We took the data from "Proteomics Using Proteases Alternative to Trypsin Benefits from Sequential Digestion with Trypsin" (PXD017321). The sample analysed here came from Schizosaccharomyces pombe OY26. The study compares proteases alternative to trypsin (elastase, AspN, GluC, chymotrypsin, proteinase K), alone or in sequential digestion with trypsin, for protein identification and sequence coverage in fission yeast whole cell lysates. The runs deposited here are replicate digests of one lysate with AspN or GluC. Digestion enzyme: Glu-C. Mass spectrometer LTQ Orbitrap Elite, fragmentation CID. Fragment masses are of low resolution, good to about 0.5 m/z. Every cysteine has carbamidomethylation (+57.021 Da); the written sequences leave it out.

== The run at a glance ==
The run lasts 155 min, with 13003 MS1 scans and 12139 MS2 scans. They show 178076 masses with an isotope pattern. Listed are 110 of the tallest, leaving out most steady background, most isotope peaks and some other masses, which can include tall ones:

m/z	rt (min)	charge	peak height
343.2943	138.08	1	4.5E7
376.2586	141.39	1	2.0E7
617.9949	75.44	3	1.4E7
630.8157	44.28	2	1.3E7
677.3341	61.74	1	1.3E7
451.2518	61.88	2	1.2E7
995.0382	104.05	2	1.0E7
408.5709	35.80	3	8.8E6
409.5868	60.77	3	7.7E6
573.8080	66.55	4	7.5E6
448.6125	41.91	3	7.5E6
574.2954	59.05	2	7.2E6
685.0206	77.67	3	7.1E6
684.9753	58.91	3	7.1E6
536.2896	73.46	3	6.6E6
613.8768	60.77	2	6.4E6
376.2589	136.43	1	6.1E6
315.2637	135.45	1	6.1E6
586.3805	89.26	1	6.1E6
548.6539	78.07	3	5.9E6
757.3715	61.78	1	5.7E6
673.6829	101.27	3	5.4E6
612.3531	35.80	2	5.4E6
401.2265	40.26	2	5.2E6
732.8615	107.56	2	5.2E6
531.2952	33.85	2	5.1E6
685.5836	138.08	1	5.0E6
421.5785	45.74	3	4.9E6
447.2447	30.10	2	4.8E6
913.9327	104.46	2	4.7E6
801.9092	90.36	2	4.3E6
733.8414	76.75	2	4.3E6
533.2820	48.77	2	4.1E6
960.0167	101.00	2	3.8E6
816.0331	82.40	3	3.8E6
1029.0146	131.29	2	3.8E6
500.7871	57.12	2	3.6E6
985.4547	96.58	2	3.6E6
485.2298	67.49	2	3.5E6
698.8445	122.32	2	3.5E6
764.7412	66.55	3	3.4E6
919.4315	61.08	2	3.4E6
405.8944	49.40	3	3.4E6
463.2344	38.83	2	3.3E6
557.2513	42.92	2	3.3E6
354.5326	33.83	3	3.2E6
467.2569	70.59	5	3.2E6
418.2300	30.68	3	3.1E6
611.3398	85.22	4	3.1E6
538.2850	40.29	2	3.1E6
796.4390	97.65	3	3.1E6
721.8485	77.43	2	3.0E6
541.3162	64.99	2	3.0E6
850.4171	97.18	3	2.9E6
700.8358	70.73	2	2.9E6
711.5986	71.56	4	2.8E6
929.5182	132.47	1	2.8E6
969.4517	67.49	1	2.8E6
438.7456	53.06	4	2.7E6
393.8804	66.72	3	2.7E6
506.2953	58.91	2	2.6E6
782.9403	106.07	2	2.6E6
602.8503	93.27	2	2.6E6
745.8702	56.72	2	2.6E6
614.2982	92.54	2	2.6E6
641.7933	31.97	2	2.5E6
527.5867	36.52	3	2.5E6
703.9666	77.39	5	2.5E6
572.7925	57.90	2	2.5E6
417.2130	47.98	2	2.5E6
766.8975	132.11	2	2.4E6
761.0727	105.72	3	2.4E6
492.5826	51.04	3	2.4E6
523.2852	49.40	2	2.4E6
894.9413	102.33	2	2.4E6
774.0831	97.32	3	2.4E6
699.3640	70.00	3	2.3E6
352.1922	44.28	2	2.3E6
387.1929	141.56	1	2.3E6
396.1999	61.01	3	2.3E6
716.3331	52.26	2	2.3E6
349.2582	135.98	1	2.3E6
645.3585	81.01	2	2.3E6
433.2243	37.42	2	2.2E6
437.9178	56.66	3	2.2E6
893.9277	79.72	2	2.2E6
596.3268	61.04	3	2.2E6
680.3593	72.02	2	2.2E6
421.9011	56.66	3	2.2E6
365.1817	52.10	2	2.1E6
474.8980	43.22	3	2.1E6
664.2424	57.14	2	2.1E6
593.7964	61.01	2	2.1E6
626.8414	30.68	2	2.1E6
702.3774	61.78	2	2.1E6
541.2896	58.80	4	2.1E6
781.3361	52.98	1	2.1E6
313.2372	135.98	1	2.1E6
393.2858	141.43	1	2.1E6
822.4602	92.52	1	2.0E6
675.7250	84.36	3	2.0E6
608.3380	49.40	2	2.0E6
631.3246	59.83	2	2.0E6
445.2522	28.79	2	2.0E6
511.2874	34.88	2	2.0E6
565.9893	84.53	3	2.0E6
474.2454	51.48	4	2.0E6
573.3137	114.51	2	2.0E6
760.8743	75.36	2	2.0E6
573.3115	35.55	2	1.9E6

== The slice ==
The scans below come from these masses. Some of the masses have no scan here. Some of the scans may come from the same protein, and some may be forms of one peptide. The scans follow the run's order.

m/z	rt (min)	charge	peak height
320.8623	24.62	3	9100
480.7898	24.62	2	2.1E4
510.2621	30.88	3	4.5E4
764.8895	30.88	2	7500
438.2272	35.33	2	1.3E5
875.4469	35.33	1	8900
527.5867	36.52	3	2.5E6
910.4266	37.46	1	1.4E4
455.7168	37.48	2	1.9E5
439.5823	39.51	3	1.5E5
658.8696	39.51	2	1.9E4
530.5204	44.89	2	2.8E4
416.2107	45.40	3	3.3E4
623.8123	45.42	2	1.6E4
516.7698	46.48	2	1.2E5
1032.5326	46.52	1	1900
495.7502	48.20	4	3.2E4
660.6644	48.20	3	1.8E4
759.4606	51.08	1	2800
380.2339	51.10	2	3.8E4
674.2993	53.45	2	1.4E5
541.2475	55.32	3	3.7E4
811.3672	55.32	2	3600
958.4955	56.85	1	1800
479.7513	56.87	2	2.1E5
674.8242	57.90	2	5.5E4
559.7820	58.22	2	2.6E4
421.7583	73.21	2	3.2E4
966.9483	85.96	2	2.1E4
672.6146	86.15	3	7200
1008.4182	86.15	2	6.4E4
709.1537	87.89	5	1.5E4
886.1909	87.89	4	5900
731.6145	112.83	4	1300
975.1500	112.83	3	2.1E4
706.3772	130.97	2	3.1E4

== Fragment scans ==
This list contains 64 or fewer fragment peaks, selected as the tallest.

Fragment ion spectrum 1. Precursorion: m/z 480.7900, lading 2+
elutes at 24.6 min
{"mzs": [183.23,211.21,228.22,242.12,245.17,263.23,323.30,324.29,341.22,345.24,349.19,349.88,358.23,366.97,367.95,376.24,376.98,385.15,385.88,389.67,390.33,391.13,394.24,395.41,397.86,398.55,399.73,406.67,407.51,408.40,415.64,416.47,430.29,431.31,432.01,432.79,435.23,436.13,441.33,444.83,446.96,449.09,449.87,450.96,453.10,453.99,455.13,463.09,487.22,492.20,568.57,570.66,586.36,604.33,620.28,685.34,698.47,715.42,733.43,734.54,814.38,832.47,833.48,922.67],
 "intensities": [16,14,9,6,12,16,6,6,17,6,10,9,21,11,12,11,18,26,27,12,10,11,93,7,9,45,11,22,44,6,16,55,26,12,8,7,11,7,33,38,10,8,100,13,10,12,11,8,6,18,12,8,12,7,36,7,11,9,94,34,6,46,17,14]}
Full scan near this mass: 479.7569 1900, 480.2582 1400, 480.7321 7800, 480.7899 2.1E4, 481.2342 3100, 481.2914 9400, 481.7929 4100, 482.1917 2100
Peaks accounted for: y_3+ 391.13, y_4+ 492.20, y_5+ 620.28, y_6+ 733.43, y_7+ 832.47, b_2+ 228.22, b_3+ 341.22, b_6+ 698.47, y_6-H2O+ 715.42, y_7-H2O+ 814.38, b_2-NH3+ 211.21, b_3-H2O+ 323.30, y_6+ isotope 734.54, y_7+ isotope 833.48
Ranked matches:
1) KVLKTKDE [99%]
From: 26S proteasome regulatory subunit 4 homolog (mts2, P36612)

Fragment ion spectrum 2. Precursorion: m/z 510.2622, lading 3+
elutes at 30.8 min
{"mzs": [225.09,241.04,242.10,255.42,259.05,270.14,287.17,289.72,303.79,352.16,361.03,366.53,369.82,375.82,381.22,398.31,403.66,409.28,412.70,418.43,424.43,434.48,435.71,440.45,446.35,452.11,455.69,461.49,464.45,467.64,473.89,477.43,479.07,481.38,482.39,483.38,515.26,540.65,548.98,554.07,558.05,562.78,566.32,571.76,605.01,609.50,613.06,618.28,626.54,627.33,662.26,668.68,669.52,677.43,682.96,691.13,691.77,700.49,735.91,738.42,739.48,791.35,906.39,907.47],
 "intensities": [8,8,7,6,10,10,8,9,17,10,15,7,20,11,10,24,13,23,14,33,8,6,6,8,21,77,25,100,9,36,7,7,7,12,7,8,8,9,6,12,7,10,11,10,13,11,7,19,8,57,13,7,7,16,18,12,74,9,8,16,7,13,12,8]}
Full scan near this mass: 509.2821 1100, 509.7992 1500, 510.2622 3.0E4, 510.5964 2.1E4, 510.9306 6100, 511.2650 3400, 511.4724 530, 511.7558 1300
Peaks accounted for: y_5+ 662.26, y_6+ 791.35, y_7+ 906.39, y_9++ 566.32, b_2+ 270.14, b_3+ 398.31, b_6+ 738.42, b_6++ 369.82, b_7++ 434.48, b_9++ 562.78, b_9+++ 375.82, b_10++ 627.33, b_10+++ 418.43, b_11++ 691.77, b_11+++ 461.49, y_2-H2O+ 259.05, b_3-NH3+ 381.22, b_4-H2O+ 477.43, b_6+ isotope 739.48, y_7+ isotope 907.47
Ranked matches:
1) RLKPQDERTQEE [99%]
From: 26S proteasome regulatory subunit 4 homolog (mts2, P36612)

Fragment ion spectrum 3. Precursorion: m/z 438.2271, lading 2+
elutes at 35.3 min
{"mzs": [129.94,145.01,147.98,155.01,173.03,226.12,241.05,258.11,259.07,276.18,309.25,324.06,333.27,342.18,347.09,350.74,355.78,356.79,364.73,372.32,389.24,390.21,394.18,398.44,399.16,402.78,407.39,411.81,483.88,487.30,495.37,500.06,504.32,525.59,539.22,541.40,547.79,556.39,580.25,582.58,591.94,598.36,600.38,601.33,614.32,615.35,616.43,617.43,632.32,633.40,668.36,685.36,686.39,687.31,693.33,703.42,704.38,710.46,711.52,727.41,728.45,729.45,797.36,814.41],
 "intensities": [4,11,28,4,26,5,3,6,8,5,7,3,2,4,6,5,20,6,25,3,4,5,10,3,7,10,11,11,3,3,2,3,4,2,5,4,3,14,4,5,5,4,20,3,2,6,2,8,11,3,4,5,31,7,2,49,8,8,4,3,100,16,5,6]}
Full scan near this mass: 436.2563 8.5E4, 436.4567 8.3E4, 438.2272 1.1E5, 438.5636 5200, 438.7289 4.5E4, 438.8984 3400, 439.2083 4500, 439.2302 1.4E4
Peaks accounted for: y_1+ 147.98, y_2+ 276.18, y_3+ 389.24, y_4+ 504.32, y_5+ 632.32, y_6+ 703.42, y_7++ 402.78, b_2+ 173.03, b_4+ 372.32, b_5+ 487.30, b_6+ 600.38, b_7+ 728.45, b_7++ 364.73, y_2-H2O+ 258.11, y_2-NH3+ 259.07, y_5-H2O+ 614.32, y_5-NH3+ 615.35, y_6-H2O+ 685.36, y_6-NH3+ 686.39, b_2-H2O+ 155.01, b_3-H2O+ 226.12, b_7-H2O+ 710.46, a_2+ 145.01, b_6+ isotope 601.33, y_5-NH3+ isotope 616.43, y_5+ isotope 633.40, y_6-NH3+ isotope 687.31, y_6+ isotope 704.38, b_7+ isotope 729.45
Ranked matches:
1) ATAKDLQE [99%]
From: Methionine aminopeptidase 2 (fma2, O60085)

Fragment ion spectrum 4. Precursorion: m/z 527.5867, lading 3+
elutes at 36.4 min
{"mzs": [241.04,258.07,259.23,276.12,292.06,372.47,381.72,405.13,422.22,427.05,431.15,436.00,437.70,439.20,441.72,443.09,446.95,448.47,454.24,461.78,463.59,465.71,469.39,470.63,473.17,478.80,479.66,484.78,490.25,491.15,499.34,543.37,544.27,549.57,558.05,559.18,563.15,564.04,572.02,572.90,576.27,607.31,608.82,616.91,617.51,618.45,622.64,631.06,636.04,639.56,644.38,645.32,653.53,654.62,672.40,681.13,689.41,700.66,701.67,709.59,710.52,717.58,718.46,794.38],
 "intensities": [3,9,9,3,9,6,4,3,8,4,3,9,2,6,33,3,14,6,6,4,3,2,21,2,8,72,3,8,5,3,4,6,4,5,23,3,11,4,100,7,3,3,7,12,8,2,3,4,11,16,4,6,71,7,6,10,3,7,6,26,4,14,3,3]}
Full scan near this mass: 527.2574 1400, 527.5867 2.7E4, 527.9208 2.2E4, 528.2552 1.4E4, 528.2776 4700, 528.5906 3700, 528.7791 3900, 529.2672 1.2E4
Peaks accounted for: nothing assigned
Ranked matches: unidentified

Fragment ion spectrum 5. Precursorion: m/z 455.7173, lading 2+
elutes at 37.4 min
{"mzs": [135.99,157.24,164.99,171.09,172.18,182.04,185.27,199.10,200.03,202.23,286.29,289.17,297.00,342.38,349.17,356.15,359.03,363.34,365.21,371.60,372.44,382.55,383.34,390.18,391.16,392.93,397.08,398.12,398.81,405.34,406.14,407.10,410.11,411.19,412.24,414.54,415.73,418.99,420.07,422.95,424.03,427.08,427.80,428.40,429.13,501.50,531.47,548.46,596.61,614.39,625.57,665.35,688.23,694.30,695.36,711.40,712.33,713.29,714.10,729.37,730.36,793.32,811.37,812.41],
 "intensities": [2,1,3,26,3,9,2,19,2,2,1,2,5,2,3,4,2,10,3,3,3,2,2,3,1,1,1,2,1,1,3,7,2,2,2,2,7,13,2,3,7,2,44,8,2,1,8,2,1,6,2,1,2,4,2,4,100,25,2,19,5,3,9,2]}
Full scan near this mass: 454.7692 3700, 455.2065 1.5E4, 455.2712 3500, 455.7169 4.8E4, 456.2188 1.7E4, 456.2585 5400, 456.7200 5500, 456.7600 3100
Peaks accounted for: y_1+ 182.04, y_2+ 297.00, y_6+ 712.33, y_7+ 811.37, b_2+ 199.10, b_6+ 614.39, b_7+ 729.37, y_6-H2O+ 694.30, y_7-H2O+ 793.32, b_7-H2O+ 711.40, a_2+ 171.09, y_6+ isotope 713.29, b_7+ isotope 730.36, y_7+ isotope 812.41
Ranked matches:
1) VVSRGDDY [99%]
From: Methionine aminopeptidase 2 (fma2, O60085)

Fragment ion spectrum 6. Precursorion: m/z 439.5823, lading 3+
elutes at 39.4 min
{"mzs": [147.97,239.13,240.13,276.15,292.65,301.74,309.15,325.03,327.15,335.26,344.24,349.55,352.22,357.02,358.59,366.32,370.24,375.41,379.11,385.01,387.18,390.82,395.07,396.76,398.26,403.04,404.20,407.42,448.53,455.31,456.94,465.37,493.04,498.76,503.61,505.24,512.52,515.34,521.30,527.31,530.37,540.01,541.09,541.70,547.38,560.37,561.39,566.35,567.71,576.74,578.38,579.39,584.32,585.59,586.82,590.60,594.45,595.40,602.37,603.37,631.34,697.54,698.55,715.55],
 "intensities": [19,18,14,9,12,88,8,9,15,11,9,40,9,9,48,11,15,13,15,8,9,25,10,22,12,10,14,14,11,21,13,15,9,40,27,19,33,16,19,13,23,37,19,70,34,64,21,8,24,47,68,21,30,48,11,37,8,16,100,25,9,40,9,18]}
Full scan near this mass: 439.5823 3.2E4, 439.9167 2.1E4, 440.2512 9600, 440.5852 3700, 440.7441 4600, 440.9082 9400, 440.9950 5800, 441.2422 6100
Peaks accounted for: y_1+ 147.97, y_2+ 276.15, y_3+ 404.20, y_4+ 505.24, y_5+ 602.37, y_5++ 301.74, y_6++ 370.24, y_9++ 540.01, y_10++ 590.60, b_2+ 239.13, b_3+ 352.22, b_4+ 465.37, b_5+ 578.38, b_6+ 715.55, b_6++ 358.59, b_9++ 521.30, b_10++ 585.59, b_5+ isotope 579.39, y_5+ isotope 603.37
Ranked matches:
1) HTIILHPTQKE [99%]
From: Methionine aminopeptidase 2 (fma2, O60085)

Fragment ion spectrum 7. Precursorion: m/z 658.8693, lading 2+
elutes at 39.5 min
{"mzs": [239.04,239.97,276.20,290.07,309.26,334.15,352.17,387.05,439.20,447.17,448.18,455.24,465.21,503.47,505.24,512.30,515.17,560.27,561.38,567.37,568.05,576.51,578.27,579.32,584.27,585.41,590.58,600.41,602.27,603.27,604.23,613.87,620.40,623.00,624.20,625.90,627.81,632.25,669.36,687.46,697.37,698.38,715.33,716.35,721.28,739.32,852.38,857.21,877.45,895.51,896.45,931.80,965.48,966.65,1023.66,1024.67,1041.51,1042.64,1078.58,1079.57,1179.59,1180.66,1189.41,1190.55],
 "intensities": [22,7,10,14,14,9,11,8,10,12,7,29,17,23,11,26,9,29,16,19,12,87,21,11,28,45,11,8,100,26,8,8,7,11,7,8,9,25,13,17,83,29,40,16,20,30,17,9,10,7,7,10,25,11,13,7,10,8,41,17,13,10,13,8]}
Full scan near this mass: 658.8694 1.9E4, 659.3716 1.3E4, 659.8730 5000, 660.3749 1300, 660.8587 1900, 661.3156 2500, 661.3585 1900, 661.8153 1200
Same neutral mass as scan 6, in a different charge state and at about the same time. Shared peaks include scan 6's b_4+, b_5+, b_6+, b_10++, y_2+, y_4+, y_5+ and y_10++.
Peaks accounted for: y_2+ 276.20, y_4+ 505.24, y_5+ 602.27, y_6+ 739.32, y_7+ 852.38, y_8+ 965.48, y_9+ 1078.58, y_10+ 1179.59, y_10++ 590.58, b_2+ 239.04, b_3+ 352.17, b_4+ 465.21, b_5+ 578.27, b_6+ 715.33, b_9+ 1041.51, b_10++ 585.41, y_3-NH3+ 387.05, y_5-H2O+ 584.27, y_6-H2O+ 721.28, b_3-H2O+ 334.15, b_4-H2O+ 447.17, b_5-H2O+ 560.27, b_6-H2O+ 697.37, b_8-H2O+ 895.51, b_5+ isotope 579.32, y_5+ isotope 603.27, b_6-H2O+ isotope 698.38, b_6+ isotope 716.35, y_8+ isotope 966.65, b_9+ isotope 1042.64, y_9+ isotope 1079.57, y_10+ isotope 1180.66
Ranked matches:
1) HTIILHPTQKE [99%]
From: Methionine aminopeptidase 2 (fma2, O60085)

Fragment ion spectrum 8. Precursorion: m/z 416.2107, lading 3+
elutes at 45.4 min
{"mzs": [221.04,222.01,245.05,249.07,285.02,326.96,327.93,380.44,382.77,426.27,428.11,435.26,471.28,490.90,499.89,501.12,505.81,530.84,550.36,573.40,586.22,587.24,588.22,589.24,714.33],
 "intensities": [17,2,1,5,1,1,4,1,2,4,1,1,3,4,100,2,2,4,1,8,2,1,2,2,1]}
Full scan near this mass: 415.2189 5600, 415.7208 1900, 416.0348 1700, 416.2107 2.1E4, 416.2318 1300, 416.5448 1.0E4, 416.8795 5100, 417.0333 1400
Peaks accounted for: y_9++ 471.28, y_10++ 499.89, y_11++ 573.40, b_2+ 249.07, y_10-H2O++ 490.90, a_2+ 221.04
Ranked matches:
1) TFGSTGRGVVHE [99%]
From: Methionine aminopeptidase 2 (fma2, O60085)

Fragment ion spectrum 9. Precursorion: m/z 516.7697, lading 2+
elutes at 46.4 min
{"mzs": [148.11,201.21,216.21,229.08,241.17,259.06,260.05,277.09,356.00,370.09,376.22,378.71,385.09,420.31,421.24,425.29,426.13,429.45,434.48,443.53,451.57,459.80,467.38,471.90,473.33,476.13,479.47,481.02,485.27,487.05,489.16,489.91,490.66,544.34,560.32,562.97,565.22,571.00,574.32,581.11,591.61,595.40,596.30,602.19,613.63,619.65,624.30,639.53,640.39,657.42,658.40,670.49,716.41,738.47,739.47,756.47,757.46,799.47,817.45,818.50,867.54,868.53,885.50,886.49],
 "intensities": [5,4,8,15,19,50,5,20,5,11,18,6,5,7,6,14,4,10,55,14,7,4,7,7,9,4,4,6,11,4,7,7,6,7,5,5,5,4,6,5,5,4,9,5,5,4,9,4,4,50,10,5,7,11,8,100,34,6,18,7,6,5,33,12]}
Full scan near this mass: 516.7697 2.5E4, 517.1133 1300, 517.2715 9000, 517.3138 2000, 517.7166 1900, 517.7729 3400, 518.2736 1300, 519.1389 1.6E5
Peaks accounted for: y_1+ 148.11, y_2+ 277.09, y_3+ 376.22, y_5+ 560.32, y_6+ 716.41, y_7+ 817.45, y_8++ 459.80, b_2+ 216.21, b_4+ 473.33, b_5+ 544.34, b_6+ 657.42, b_7+ 756.47, b_8+ 885.50, b_8++ 443.53, y_7-H2O+ 799.47, b_7-H2O+ 738.47, b_8-H2O+ 867.54, b_6+ isotope 658.40, b_7+ isotope 757.46, y_7+ isotope 818.50, b_8+ isotope 886.49
Ranked matches:
1) NTTRALVEE [99%]
From: Methionine aminopeptidase 2 (fma2, O60085)

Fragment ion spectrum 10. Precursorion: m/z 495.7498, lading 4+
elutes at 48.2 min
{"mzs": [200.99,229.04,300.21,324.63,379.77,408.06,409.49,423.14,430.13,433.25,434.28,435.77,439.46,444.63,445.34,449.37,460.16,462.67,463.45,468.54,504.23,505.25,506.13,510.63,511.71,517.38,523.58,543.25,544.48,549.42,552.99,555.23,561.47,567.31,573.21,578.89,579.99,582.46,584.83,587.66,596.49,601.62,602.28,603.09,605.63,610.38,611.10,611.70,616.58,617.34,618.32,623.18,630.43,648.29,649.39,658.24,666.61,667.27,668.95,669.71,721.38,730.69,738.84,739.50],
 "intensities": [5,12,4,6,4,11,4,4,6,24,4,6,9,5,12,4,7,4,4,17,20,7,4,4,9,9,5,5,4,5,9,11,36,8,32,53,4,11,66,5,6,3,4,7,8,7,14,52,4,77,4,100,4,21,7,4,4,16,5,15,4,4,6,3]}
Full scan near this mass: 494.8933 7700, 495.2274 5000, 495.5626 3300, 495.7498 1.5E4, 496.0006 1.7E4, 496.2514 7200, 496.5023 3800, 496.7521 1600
Peaks accounted for: y_3+ 433.25, y_4+ 504.23, y_6+ 648.29, y_16+++ 584.83, y_17+++ 623.18, b_2+ 229.04, b_3+ 300.21, b_10++ 567.31, b_12++ 667.27, b_14++ 738.84, b_17+++ 611.70, y_3+ isotope 434.28, y_4+ isotope 505.25, y_6+ isotope 649.39
Ranked matches:
1) IDAIGTKRYDAQSGAERE [99%]
From: 26S proteasome regulatory subunit 4 homolog (mts2, P36612)

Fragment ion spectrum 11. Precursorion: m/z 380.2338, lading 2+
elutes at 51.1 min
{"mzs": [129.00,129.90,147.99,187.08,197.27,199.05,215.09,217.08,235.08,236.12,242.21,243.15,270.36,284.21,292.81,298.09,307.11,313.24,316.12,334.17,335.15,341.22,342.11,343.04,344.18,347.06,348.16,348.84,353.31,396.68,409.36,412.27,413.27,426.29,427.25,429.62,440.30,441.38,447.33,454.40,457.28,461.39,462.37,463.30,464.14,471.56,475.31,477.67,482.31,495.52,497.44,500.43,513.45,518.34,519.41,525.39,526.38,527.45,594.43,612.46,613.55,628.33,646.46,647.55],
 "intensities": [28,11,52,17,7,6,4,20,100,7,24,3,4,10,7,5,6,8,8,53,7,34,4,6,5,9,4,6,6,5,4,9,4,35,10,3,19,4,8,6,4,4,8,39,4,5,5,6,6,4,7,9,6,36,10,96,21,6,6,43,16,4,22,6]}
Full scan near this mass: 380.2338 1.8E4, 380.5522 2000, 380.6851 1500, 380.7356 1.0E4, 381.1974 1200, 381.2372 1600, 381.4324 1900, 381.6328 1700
Peaks accounted for: y_1+ 147.99, y_2+ 235.08, y_3+ 334.17, y_4+ 447.33, y_5+ 518.34, y_6+ 646.46, b_2+ 242.21, b_3+ 313.24, b_4+ 426.29, b_5+ 525.39, b_6+ 612.46, y_2-H2O+ 217.08, y_3-H2O+ 316.12, y_6-H2O+ 628.33, b_4-NH3+ 409.36, b_6-H2O+ 594.43, a_5+ 497.44, b_4+ isotope 427.25, y_5+ isotope 519.41, b_5+ isotope 526.38, b_6+ isotope 613.55, y_6+ isotope 647.55
Ranked matches:
1) IKAIVSE [99%]
From: 26S proteasome regulatory subunit 4 homolog (mts2, P36612)

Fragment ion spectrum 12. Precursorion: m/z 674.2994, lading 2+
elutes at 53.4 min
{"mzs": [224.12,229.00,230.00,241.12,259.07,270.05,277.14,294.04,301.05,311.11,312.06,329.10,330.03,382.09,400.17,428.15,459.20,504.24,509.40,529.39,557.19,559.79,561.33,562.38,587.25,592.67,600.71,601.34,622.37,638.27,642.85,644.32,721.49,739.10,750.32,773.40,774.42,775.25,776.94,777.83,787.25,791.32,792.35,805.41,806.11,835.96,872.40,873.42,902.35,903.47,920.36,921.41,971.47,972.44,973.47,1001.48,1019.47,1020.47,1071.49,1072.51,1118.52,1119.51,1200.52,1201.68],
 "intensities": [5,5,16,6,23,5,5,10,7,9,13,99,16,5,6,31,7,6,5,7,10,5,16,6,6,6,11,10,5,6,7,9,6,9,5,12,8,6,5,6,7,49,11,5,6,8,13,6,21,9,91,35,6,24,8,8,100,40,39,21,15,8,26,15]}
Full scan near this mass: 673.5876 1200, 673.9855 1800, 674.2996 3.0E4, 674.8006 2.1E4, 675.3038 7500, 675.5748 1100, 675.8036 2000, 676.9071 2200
Peaks accounted for: y_2+ 277.14, y_4+ 504.24, y_5+ 561.33, y_7+ 791.32, y_8+ 920.36, y_9+ 1019.47, y_10+ 1118.52, y_10++ 559.79, b_2+ 230.00, b_3+ 329.10, b_4+ 428.15, b_5+ 557.19, b_7+ 787.25, b_9+ 972.44, b_10+ 1071.49, b_11+ 1200.52, b_11++ 600.71, y_2-H2O+ 259.07, y_7-H2O+ 773.40, y_8-H2O+ 902.35, y_9-H2O+ 1001.48, b_3-H2O+ 311.11, b_3-NH3+ 312.06, a_3+ 301.05, a_4+ 400.17, a_5+ 529.39, a_6+ 644.32, y_5+ isotope 562.38, y_7+ isotope 792.35, y_8-H2O+ isotope 903.47, y_8+ isotope 921.41, b_9+ isotope 973.47, y_9+ isotope 1020.47, b_10+ isotope 1072.51, y_10+ isotope 1119.51, b_11+ isotope 1201.68
Ranked matches:
1) NDVVEDDGKVEE [99%]
From: Methionine aminopeptidase 2 (fma2, O60085)

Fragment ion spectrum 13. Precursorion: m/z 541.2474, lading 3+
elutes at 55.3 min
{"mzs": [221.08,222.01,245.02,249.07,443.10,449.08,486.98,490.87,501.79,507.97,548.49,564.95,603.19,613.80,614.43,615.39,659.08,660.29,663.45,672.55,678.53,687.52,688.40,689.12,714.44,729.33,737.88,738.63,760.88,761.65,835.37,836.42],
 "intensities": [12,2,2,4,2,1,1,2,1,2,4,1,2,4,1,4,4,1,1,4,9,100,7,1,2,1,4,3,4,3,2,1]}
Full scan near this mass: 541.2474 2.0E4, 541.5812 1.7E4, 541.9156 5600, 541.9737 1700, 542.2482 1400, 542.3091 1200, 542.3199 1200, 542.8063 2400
Against scan 8, the neutral mass is about 375.11 Da heavier. The peaks in common include that scan's b_2+. Shifted by that mass, divided by the ion's charge: that scan's y_9++ to 659.08 (y_12++ here), y_10++ to 687.52 (y_13++ here), y_11++ to 760.88 (y_14++ here).
Peaks accounted for: y_12++ 659.08, y_13++ 687.52, y_14++ 760.88, b_2+ 249.07, b_13++ 672.55, b_14++ 737.88, y_13-H2O++ 678.53, a_2+ 221.08
Ranked matches:
1) TFGSTGRGVVHEDME [99%]
From: Methionine aminopeptidase 2 (fma2, O60085)

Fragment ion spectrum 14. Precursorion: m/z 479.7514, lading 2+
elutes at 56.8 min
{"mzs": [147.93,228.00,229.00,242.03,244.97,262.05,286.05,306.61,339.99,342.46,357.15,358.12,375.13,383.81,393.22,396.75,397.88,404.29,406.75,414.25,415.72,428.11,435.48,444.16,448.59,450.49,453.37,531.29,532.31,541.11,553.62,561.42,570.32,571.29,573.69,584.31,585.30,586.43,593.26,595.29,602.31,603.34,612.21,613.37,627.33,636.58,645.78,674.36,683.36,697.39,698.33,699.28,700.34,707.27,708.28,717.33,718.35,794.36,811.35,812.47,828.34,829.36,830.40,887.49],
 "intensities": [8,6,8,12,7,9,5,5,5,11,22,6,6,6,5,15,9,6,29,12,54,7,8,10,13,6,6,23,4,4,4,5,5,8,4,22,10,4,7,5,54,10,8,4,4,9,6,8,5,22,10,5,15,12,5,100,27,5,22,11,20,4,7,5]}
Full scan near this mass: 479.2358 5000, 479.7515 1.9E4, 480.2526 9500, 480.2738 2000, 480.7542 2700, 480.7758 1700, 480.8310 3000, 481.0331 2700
Peaks accounted for: y_1+ 147.93, y_2+ 262.05, y_3+ 375.13, y_4+ 531.29, y_5+ 602.31, y_6+ 717.33, y_7+ 830.40, y_7++ 415.72, y_8+ 887.49, y_8++ 444.16, b_3+ 242.03, b_4+ 357.15, b_5+ 428.11, b_6+ 584.31, b_7+ 697.39, b_8+ 811.35, y_2-NH3+ 244.97, y_6-NH3+ 700.34, b_8-NH3+ 794.36, y_4+ isotope 532.31, y_5+ isotope 603.34, b_7+ isotope 698.33, y_6+ isotope 718.35, b_8+ isotope 812.47
Ranked matches:
1) AGIDARLNE [99%]
From: Methionine aminopeptidase 2 (fma2, O60085)

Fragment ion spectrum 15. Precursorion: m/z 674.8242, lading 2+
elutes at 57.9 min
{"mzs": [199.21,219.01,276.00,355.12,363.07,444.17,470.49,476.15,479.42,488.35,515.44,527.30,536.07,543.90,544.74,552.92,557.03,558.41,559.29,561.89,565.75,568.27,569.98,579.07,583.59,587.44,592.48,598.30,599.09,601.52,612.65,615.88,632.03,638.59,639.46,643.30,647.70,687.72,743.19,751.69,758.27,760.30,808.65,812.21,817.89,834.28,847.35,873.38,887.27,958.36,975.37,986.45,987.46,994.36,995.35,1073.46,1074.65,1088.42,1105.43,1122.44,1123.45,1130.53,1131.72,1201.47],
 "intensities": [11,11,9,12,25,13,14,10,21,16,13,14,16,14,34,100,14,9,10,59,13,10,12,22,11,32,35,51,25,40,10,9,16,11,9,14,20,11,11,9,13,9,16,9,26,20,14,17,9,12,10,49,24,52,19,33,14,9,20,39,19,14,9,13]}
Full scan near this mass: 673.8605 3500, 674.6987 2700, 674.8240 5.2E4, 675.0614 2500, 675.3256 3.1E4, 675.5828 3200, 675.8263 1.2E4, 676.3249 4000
Peaks accounted for: y_2+ 219.01, y_3+ 276.00, y_4+ 363.07, y_5+ 476.15, y_8+ 834.28, y_9+ 994.36, y_10+ 1122.44, y_10++ 561.89, b_3+ 355.12, b_5+ 643.30, b_6+ 758.27, b_7+ 873.38, b_8+ 986.45, b_9+ 1073.46, b_10+ 1130.53, b_11+ 1201.47, b_11++ 601.52, y_10-NH3+ 1105.43, a_2+ 199.21, b_8+ isotope 987.46, y_9+ isotope 995.35, b_9+ isotope 1074.65, y_10+ isotope 1123.45, b_10+ isotope 1131.72
Ranked matches:
1) LIQCKDDLSGAE [99%]
From: 26S proteasome regulatory subunit 4 homolog (mts2, P36612)

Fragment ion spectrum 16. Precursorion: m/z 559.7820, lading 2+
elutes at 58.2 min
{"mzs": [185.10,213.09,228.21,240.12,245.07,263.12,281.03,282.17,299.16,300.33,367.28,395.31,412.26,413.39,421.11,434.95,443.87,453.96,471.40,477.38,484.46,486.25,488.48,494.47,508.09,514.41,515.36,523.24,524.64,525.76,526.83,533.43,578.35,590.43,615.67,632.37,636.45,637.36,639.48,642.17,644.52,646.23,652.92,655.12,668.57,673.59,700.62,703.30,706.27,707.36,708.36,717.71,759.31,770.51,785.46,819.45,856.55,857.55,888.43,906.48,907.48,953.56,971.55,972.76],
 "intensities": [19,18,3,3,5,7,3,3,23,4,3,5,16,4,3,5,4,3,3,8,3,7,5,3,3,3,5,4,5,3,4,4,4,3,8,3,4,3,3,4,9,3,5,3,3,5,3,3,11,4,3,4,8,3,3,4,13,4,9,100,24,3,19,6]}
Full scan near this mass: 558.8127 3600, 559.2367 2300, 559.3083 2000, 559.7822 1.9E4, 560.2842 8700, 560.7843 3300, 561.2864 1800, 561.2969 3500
Peaks accounted for: y_2+ 263.12, y_6+ 706.27, y_7+ 819.45, y_8+ 906.48, b_2+ 213.09, b_7+ 785.46, b_8+ 856.55, b_9+ 971.55, y_2-H2O+ 245.07, y_8-H2O+ 888.43, b_3-H2O+ 282.17, b_4-H2O+ 395.31, b_9-H2O+ 953.56, a_2+ 185.10, y_6+ isotope 707.36, b_8+ isotope 857.55, y_8+ isotope 907.48
Ranked matches:
1) LVSLKEDADE [99%]
From: Enoyl-[acyl-carrier-protein] reductase, mitochondrial (etr1, Q10488)

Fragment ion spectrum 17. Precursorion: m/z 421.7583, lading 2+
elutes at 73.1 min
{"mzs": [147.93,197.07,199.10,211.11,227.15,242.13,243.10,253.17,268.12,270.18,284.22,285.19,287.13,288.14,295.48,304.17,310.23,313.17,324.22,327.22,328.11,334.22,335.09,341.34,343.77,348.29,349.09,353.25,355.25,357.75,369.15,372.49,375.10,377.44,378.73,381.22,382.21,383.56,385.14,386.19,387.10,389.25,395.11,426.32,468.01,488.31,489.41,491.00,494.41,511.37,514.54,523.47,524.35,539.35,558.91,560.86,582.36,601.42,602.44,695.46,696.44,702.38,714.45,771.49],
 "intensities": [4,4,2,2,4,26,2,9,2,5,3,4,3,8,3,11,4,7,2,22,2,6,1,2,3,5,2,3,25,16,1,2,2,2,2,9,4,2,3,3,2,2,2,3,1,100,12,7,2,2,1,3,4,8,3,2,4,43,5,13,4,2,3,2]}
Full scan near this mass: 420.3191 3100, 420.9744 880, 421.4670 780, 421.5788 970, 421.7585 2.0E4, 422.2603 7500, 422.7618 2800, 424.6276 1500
Peaks accounted for: y_2+ 304.17, y_4+ 488.31, y_5+ 601.42, y_6+ 714.45, y_6++ 357.75, b_3+ 242.13, b_4+ 355.25, b_5+ 426.32, b_6+ 539.35, b_7+ 695.46, y_2-NH3+ 287.13, a_4+ 327.22, a_6+ 511.37, y_4+ isotope 489.41, y_5+ isotope 602.44
Ranked matches:
1) AGLLALRE [99%]
From: 26S proteasome regulatory subunit 4 homolog (mts2, P36612)

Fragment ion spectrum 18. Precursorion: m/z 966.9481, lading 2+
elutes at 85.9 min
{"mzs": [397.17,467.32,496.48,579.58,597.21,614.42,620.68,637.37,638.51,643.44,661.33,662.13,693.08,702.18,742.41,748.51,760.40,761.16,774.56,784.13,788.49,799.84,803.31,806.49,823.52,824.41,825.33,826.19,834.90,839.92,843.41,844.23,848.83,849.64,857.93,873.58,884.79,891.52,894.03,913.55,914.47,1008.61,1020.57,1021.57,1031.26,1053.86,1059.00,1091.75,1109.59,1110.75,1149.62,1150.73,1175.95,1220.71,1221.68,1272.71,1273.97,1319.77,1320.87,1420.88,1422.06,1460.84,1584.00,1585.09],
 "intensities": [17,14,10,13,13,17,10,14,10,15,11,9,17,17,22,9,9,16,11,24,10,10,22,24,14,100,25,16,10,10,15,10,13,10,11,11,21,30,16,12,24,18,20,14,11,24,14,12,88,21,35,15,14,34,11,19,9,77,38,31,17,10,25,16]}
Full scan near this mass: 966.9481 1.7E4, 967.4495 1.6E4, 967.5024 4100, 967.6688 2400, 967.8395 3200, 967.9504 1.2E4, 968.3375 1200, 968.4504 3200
Peaks accounted for: nothing assigned
Ranked matches: not identified

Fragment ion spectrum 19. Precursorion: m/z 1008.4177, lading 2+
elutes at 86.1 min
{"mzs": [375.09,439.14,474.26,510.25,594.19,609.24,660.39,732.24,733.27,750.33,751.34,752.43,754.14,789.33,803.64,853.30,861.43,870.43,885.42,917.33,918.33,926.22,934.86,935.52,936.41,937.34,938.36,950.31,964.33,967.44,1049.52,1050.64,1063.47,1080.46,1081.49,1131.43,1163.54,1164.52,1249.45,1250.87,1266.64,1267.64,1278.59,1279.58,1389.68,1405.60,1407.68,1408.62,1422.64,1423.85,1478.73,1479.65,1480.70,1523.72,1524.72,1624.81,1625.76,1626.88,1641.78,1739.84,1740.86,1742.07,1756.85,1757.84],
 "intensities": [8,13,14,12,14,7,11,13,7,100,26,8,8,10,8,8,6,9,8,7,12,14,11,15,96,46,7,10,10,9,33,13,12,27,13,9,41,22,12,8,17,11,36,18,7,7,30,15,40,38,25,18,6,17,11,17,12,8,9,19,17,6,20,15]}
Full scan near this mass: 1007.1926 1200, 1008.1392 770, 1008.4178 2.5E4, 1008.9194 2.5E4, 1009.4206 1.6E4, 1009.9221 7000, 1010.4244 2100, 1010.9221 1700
Peaks accounted for: y_5+ 594.19, y_6+ 750.33, y_7+ 936.41, y_8+ 1049.52, y_9+ 1163.54, y_10+ 1278.59, y_11+ 1407.68, y_12+ 1478.73, y_13+ 1641.78, y_14+ 1756.85, b_3+ 375.09, b_5+ 609.24, b_7+ 853.30, b_8+ 967.44, b_9+ 1080.46, b_10+ 1266.64, b_11+ 1422.64, b_12+ 1523.72, b_13+ 1624.81, b_14+ 1739.84, y_11-H2O+ 1389.68, b_9-NH3+ 1063.47, b_10-NH3+ 1249.45, b_11-NH3+ 1405.60, b_14-H2O++ 861.43, a_4+ 510.25, y_6+ isotope 751.34, y_7+ isotope 937.34, y_8+ isotope 1050.64, b_9+ isotope 1081.49, y_9+ isotope 1164.52, b_10+ isotope 1267.64, y_10+ isotope 1279.58, y_11+ isotope 1408.62, y_12+ isotope 1479.65, b_12+ isotope 1524.72, b_13+ isotope 1625.76, b_14+ isotope 1740.86, y_14+ isotope 1757.84
Ranked matches:
1) VCDYAEDNLWRTTDEE [99%]
From: Methionine aminopeptidase 2 (fma2, O60085)

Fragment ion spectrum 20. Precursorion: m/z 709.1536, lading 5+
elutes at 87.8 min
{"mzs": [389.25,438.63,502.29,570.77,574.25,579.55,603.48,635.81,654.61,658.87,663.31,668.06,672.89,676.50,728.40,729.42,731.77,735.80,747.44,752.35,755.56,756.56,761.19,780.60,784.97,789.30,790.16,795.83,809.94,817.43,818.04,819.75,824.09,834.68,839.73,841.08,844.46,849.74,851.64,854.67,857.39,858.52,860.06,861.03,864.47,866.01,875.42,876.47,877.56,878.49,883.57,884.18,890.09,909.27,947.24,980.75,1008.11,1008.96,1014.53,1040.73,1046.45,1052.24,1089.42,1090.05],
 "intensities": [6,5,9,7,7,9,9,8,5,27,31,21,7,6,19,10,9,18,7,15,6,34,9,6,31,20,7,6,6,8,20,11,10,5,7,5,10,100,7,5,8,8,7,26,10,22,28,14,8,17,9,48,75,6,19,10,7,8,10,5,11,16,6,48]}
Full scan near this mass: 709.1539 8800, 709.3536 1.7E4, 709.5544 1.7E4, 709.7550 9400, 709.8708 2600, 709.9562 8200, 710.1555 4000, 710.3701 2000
Peaks accounted for: y_3+ 389.25, y_4+ 502.29, y_5+ 603.48, y_8+ 876.47, b_8+ 728.40, b_9+ 875.42, b_14++ 658.87, b_17++ 841.08, b_25+++ 866.01, b_29+++ 980.75, b_9-H2O+ or y_24+++ 857.39, y_29+++ or b_30+++ 1014.53, b_8+ isotope 729.42, y_8+ isotope 877.56
Ranked matches:
1) DGLKSGIGFPTGVSLNHCAAHYTPNAGDTTILKE [90%]
From: Methionine aminopeptidase 2 (fma2, O60085)

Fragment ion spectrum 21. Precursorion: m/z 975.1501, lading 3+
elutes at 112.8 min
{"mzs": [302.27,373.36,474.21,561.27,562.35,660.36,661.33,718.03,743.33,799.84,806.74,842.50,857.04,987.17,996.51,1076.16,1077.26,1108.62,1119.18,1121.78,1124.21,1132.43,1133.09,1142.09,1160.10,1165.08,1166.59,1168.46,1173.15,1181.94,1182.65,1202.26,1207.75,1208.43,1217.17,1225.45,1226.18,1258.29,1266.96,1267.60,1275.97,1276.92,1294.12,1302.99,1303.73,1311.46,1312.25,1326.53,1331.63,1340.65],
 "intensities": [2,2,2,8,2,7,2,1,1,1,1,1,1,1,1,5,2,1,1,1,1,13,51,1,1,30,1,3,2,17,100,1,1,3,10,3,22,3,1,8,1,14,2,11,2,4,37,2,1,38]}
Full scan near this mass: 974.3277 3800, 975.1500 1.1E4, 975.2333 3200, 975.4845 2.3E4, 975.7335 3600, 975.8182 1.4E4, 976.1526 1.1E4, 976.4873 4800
Peaks accounted for: y_6+ 561.27, y_7+ 660.36, y_13+ 1326.53, b_20++ 1076.16, b_21++ 1132.43, b_22++ 1181.94, b_26++ 1340.65, b_25-H2O++ 1302.99, y_6+ isotope 562.35, y_7+ isotope 661.33
Ranked matches:
1) IRGTPMSVGTLEEIIDDDHAIVSTAGPE [90%]
From: 26S proteasome regulatory subunit 4 homolog (mts2, P36612)

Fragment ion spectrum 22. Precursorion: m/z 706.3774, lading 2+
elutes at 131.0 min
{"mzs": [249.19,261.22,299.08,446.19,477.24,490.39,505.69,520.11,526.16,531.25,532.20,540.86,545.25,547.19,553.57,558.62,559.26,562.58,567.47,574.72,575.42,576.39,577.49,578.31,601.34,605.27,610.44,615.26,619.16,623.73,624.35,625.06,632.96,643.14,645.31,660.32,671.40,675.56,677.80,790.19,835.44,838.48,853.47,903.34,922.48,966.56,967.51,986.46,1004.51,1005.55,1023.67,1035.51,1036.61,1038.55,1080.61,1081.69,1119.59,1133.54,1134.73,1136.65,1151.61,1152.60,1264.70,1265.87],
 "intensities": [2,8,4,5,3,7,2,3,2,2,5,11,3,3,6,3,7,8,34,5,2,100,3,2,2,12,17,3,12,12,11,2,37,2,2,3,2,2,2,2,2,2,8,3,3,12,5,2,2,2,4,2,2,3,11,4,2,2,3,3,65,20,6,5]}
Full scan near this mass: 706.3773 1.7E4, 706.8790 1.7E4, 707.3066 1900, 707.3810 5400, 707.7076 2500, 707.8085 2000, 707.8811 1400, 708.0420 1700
Peaks accounted for: y_2+ 261.22, y_4+ 446.19, y_5+ 559.26, y_8+ 922.48, b_4+ 490.39, b_5+ 605.27, b_7+ 853.47, b_8+ 966.56, b_9+ 1080.61, b_9++ 540.86, b_10+ 1151.61, b_10++ 576.39, b_11+ 1264.70, b_11++ 632.96, b_7-H2O+ 835.44, b_10-NH3+ 1134.73, b_10-H2O++ 567.47, b_8+ isotope 967.51, b_9+ isotope 1081.69, b_10+ isotope 1152.60, b_11+ isotope 1265.87
Ranked matches:
1) KTFLDTFLNAIE [99%]
From: Enoyl-[acyl-carrier-protein] reductase, mitochondrial (etr1, Q10488)

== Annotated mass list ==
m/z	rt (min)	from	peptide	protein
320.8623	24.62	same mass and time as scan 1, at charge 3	KVLKTKDE	mts2
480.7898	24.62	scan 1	KVLKTKDE	mts2
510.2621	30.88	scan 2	RLKPQDERTQEE	mts2
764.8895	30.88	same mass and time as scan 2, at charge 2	RLKPQDERTQEE	mts2
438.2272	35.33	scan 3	ATAKDLQE	fma2
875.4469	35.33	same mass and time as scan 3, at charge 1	ATAKDLQE	fma2
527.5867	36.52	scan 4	unknown	-
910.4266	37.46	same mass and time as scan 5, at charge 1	VVSRGDDY	fma2
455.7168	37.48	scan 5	VVSRGDDY	fma2
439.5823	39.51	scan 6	HTIILHPTQKE	fma2
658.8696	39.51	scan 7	HTIILHPTQKE	fma2
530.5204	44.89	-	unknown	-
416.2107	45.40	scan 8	TFGSTGRGVVHE	fma2
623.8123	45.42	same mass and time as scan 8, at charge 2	TFGSTGRGVVHE	fma2
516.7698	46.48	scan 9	NTTRALVEE	fma2
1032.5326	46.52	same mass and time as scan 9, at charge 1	NTTRALVEE	fma2
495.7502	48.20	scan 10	IDAIGTKRYDAQSGAERE	mts2
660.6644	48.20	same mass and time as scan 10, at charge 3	IDAIGTKRYDAQSGAERE	mts2
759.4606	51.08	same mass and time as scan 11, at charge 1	IKAIVSE	mts2
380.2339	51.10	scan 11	IKAIVSE	mts2
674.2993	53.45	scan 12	NDVVEDDGKVEE	fma2
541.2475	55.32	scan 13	TFGSTGRGVVHEDME	fma2
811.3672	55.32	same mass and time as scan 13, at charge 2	TFGSTGRGVVHEDME	fma2
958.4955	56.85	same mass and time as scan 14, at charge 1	AGIDARLNE	fma2
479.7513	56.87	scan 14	AGIDARLNE	fma2
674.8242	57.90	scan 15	LIQCKDDLSGAE	mts2
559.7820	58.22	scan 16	LVSLKEDADE	etr1
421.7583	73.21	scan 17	AGLLALRE	mts2
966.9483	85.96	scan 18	unknown	-
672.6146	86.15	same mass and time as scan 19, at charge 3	VCDYAEDNLWRTTDEE	fma2
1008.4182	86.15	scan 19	VCDYAEDNLWRTTDEE	fma2
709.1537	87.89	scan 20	DGLKSGIGFPTGVSLNHCAAHYTPNAGDTTILKE	fma2
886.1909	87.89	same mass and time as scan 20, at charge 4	DGLKSGIGFPTGVSLNHCAAHYTPNAGDTTILKE	fma2
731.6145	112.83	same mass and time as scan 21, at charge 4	IRGTPMSVGTLEEIIDDDHAIVSTAGPE	mts2
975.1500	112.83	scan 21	IRGTPMSVGTLEEIIDDDHAIVSTAGPE	mts2
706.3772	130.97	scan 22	KTFLDTFLNAIE	etr1

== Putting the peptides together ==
- Scans 1, 2, 10, 11, 15, 17 and 21: 7 peptides of 26S proteasome regulatory subunit 4 homolog (mts2, P36612). These scans cover residues 91-102, 109-136, 293-310, 390-416 and 432-439 of its 448 residues.
- Scans 3, 5, 6, 7, 8, 9, 12, 13, 14, 19 and 20: 10 peptides of Methionine aminopeptidase 2 (fma2, O60085). These scans cover residues 9-16, 23-34, 87-102, 150-192, 239-247, 313-327 and 408-426 of its 426 residues.
- Scans 16 and 22: 2 peptides of Enoyl-[acyl-carrier-protein] reductase, mitochondrial (etr1, Q10488). These scans cover residues 340-361 of its 372 residues.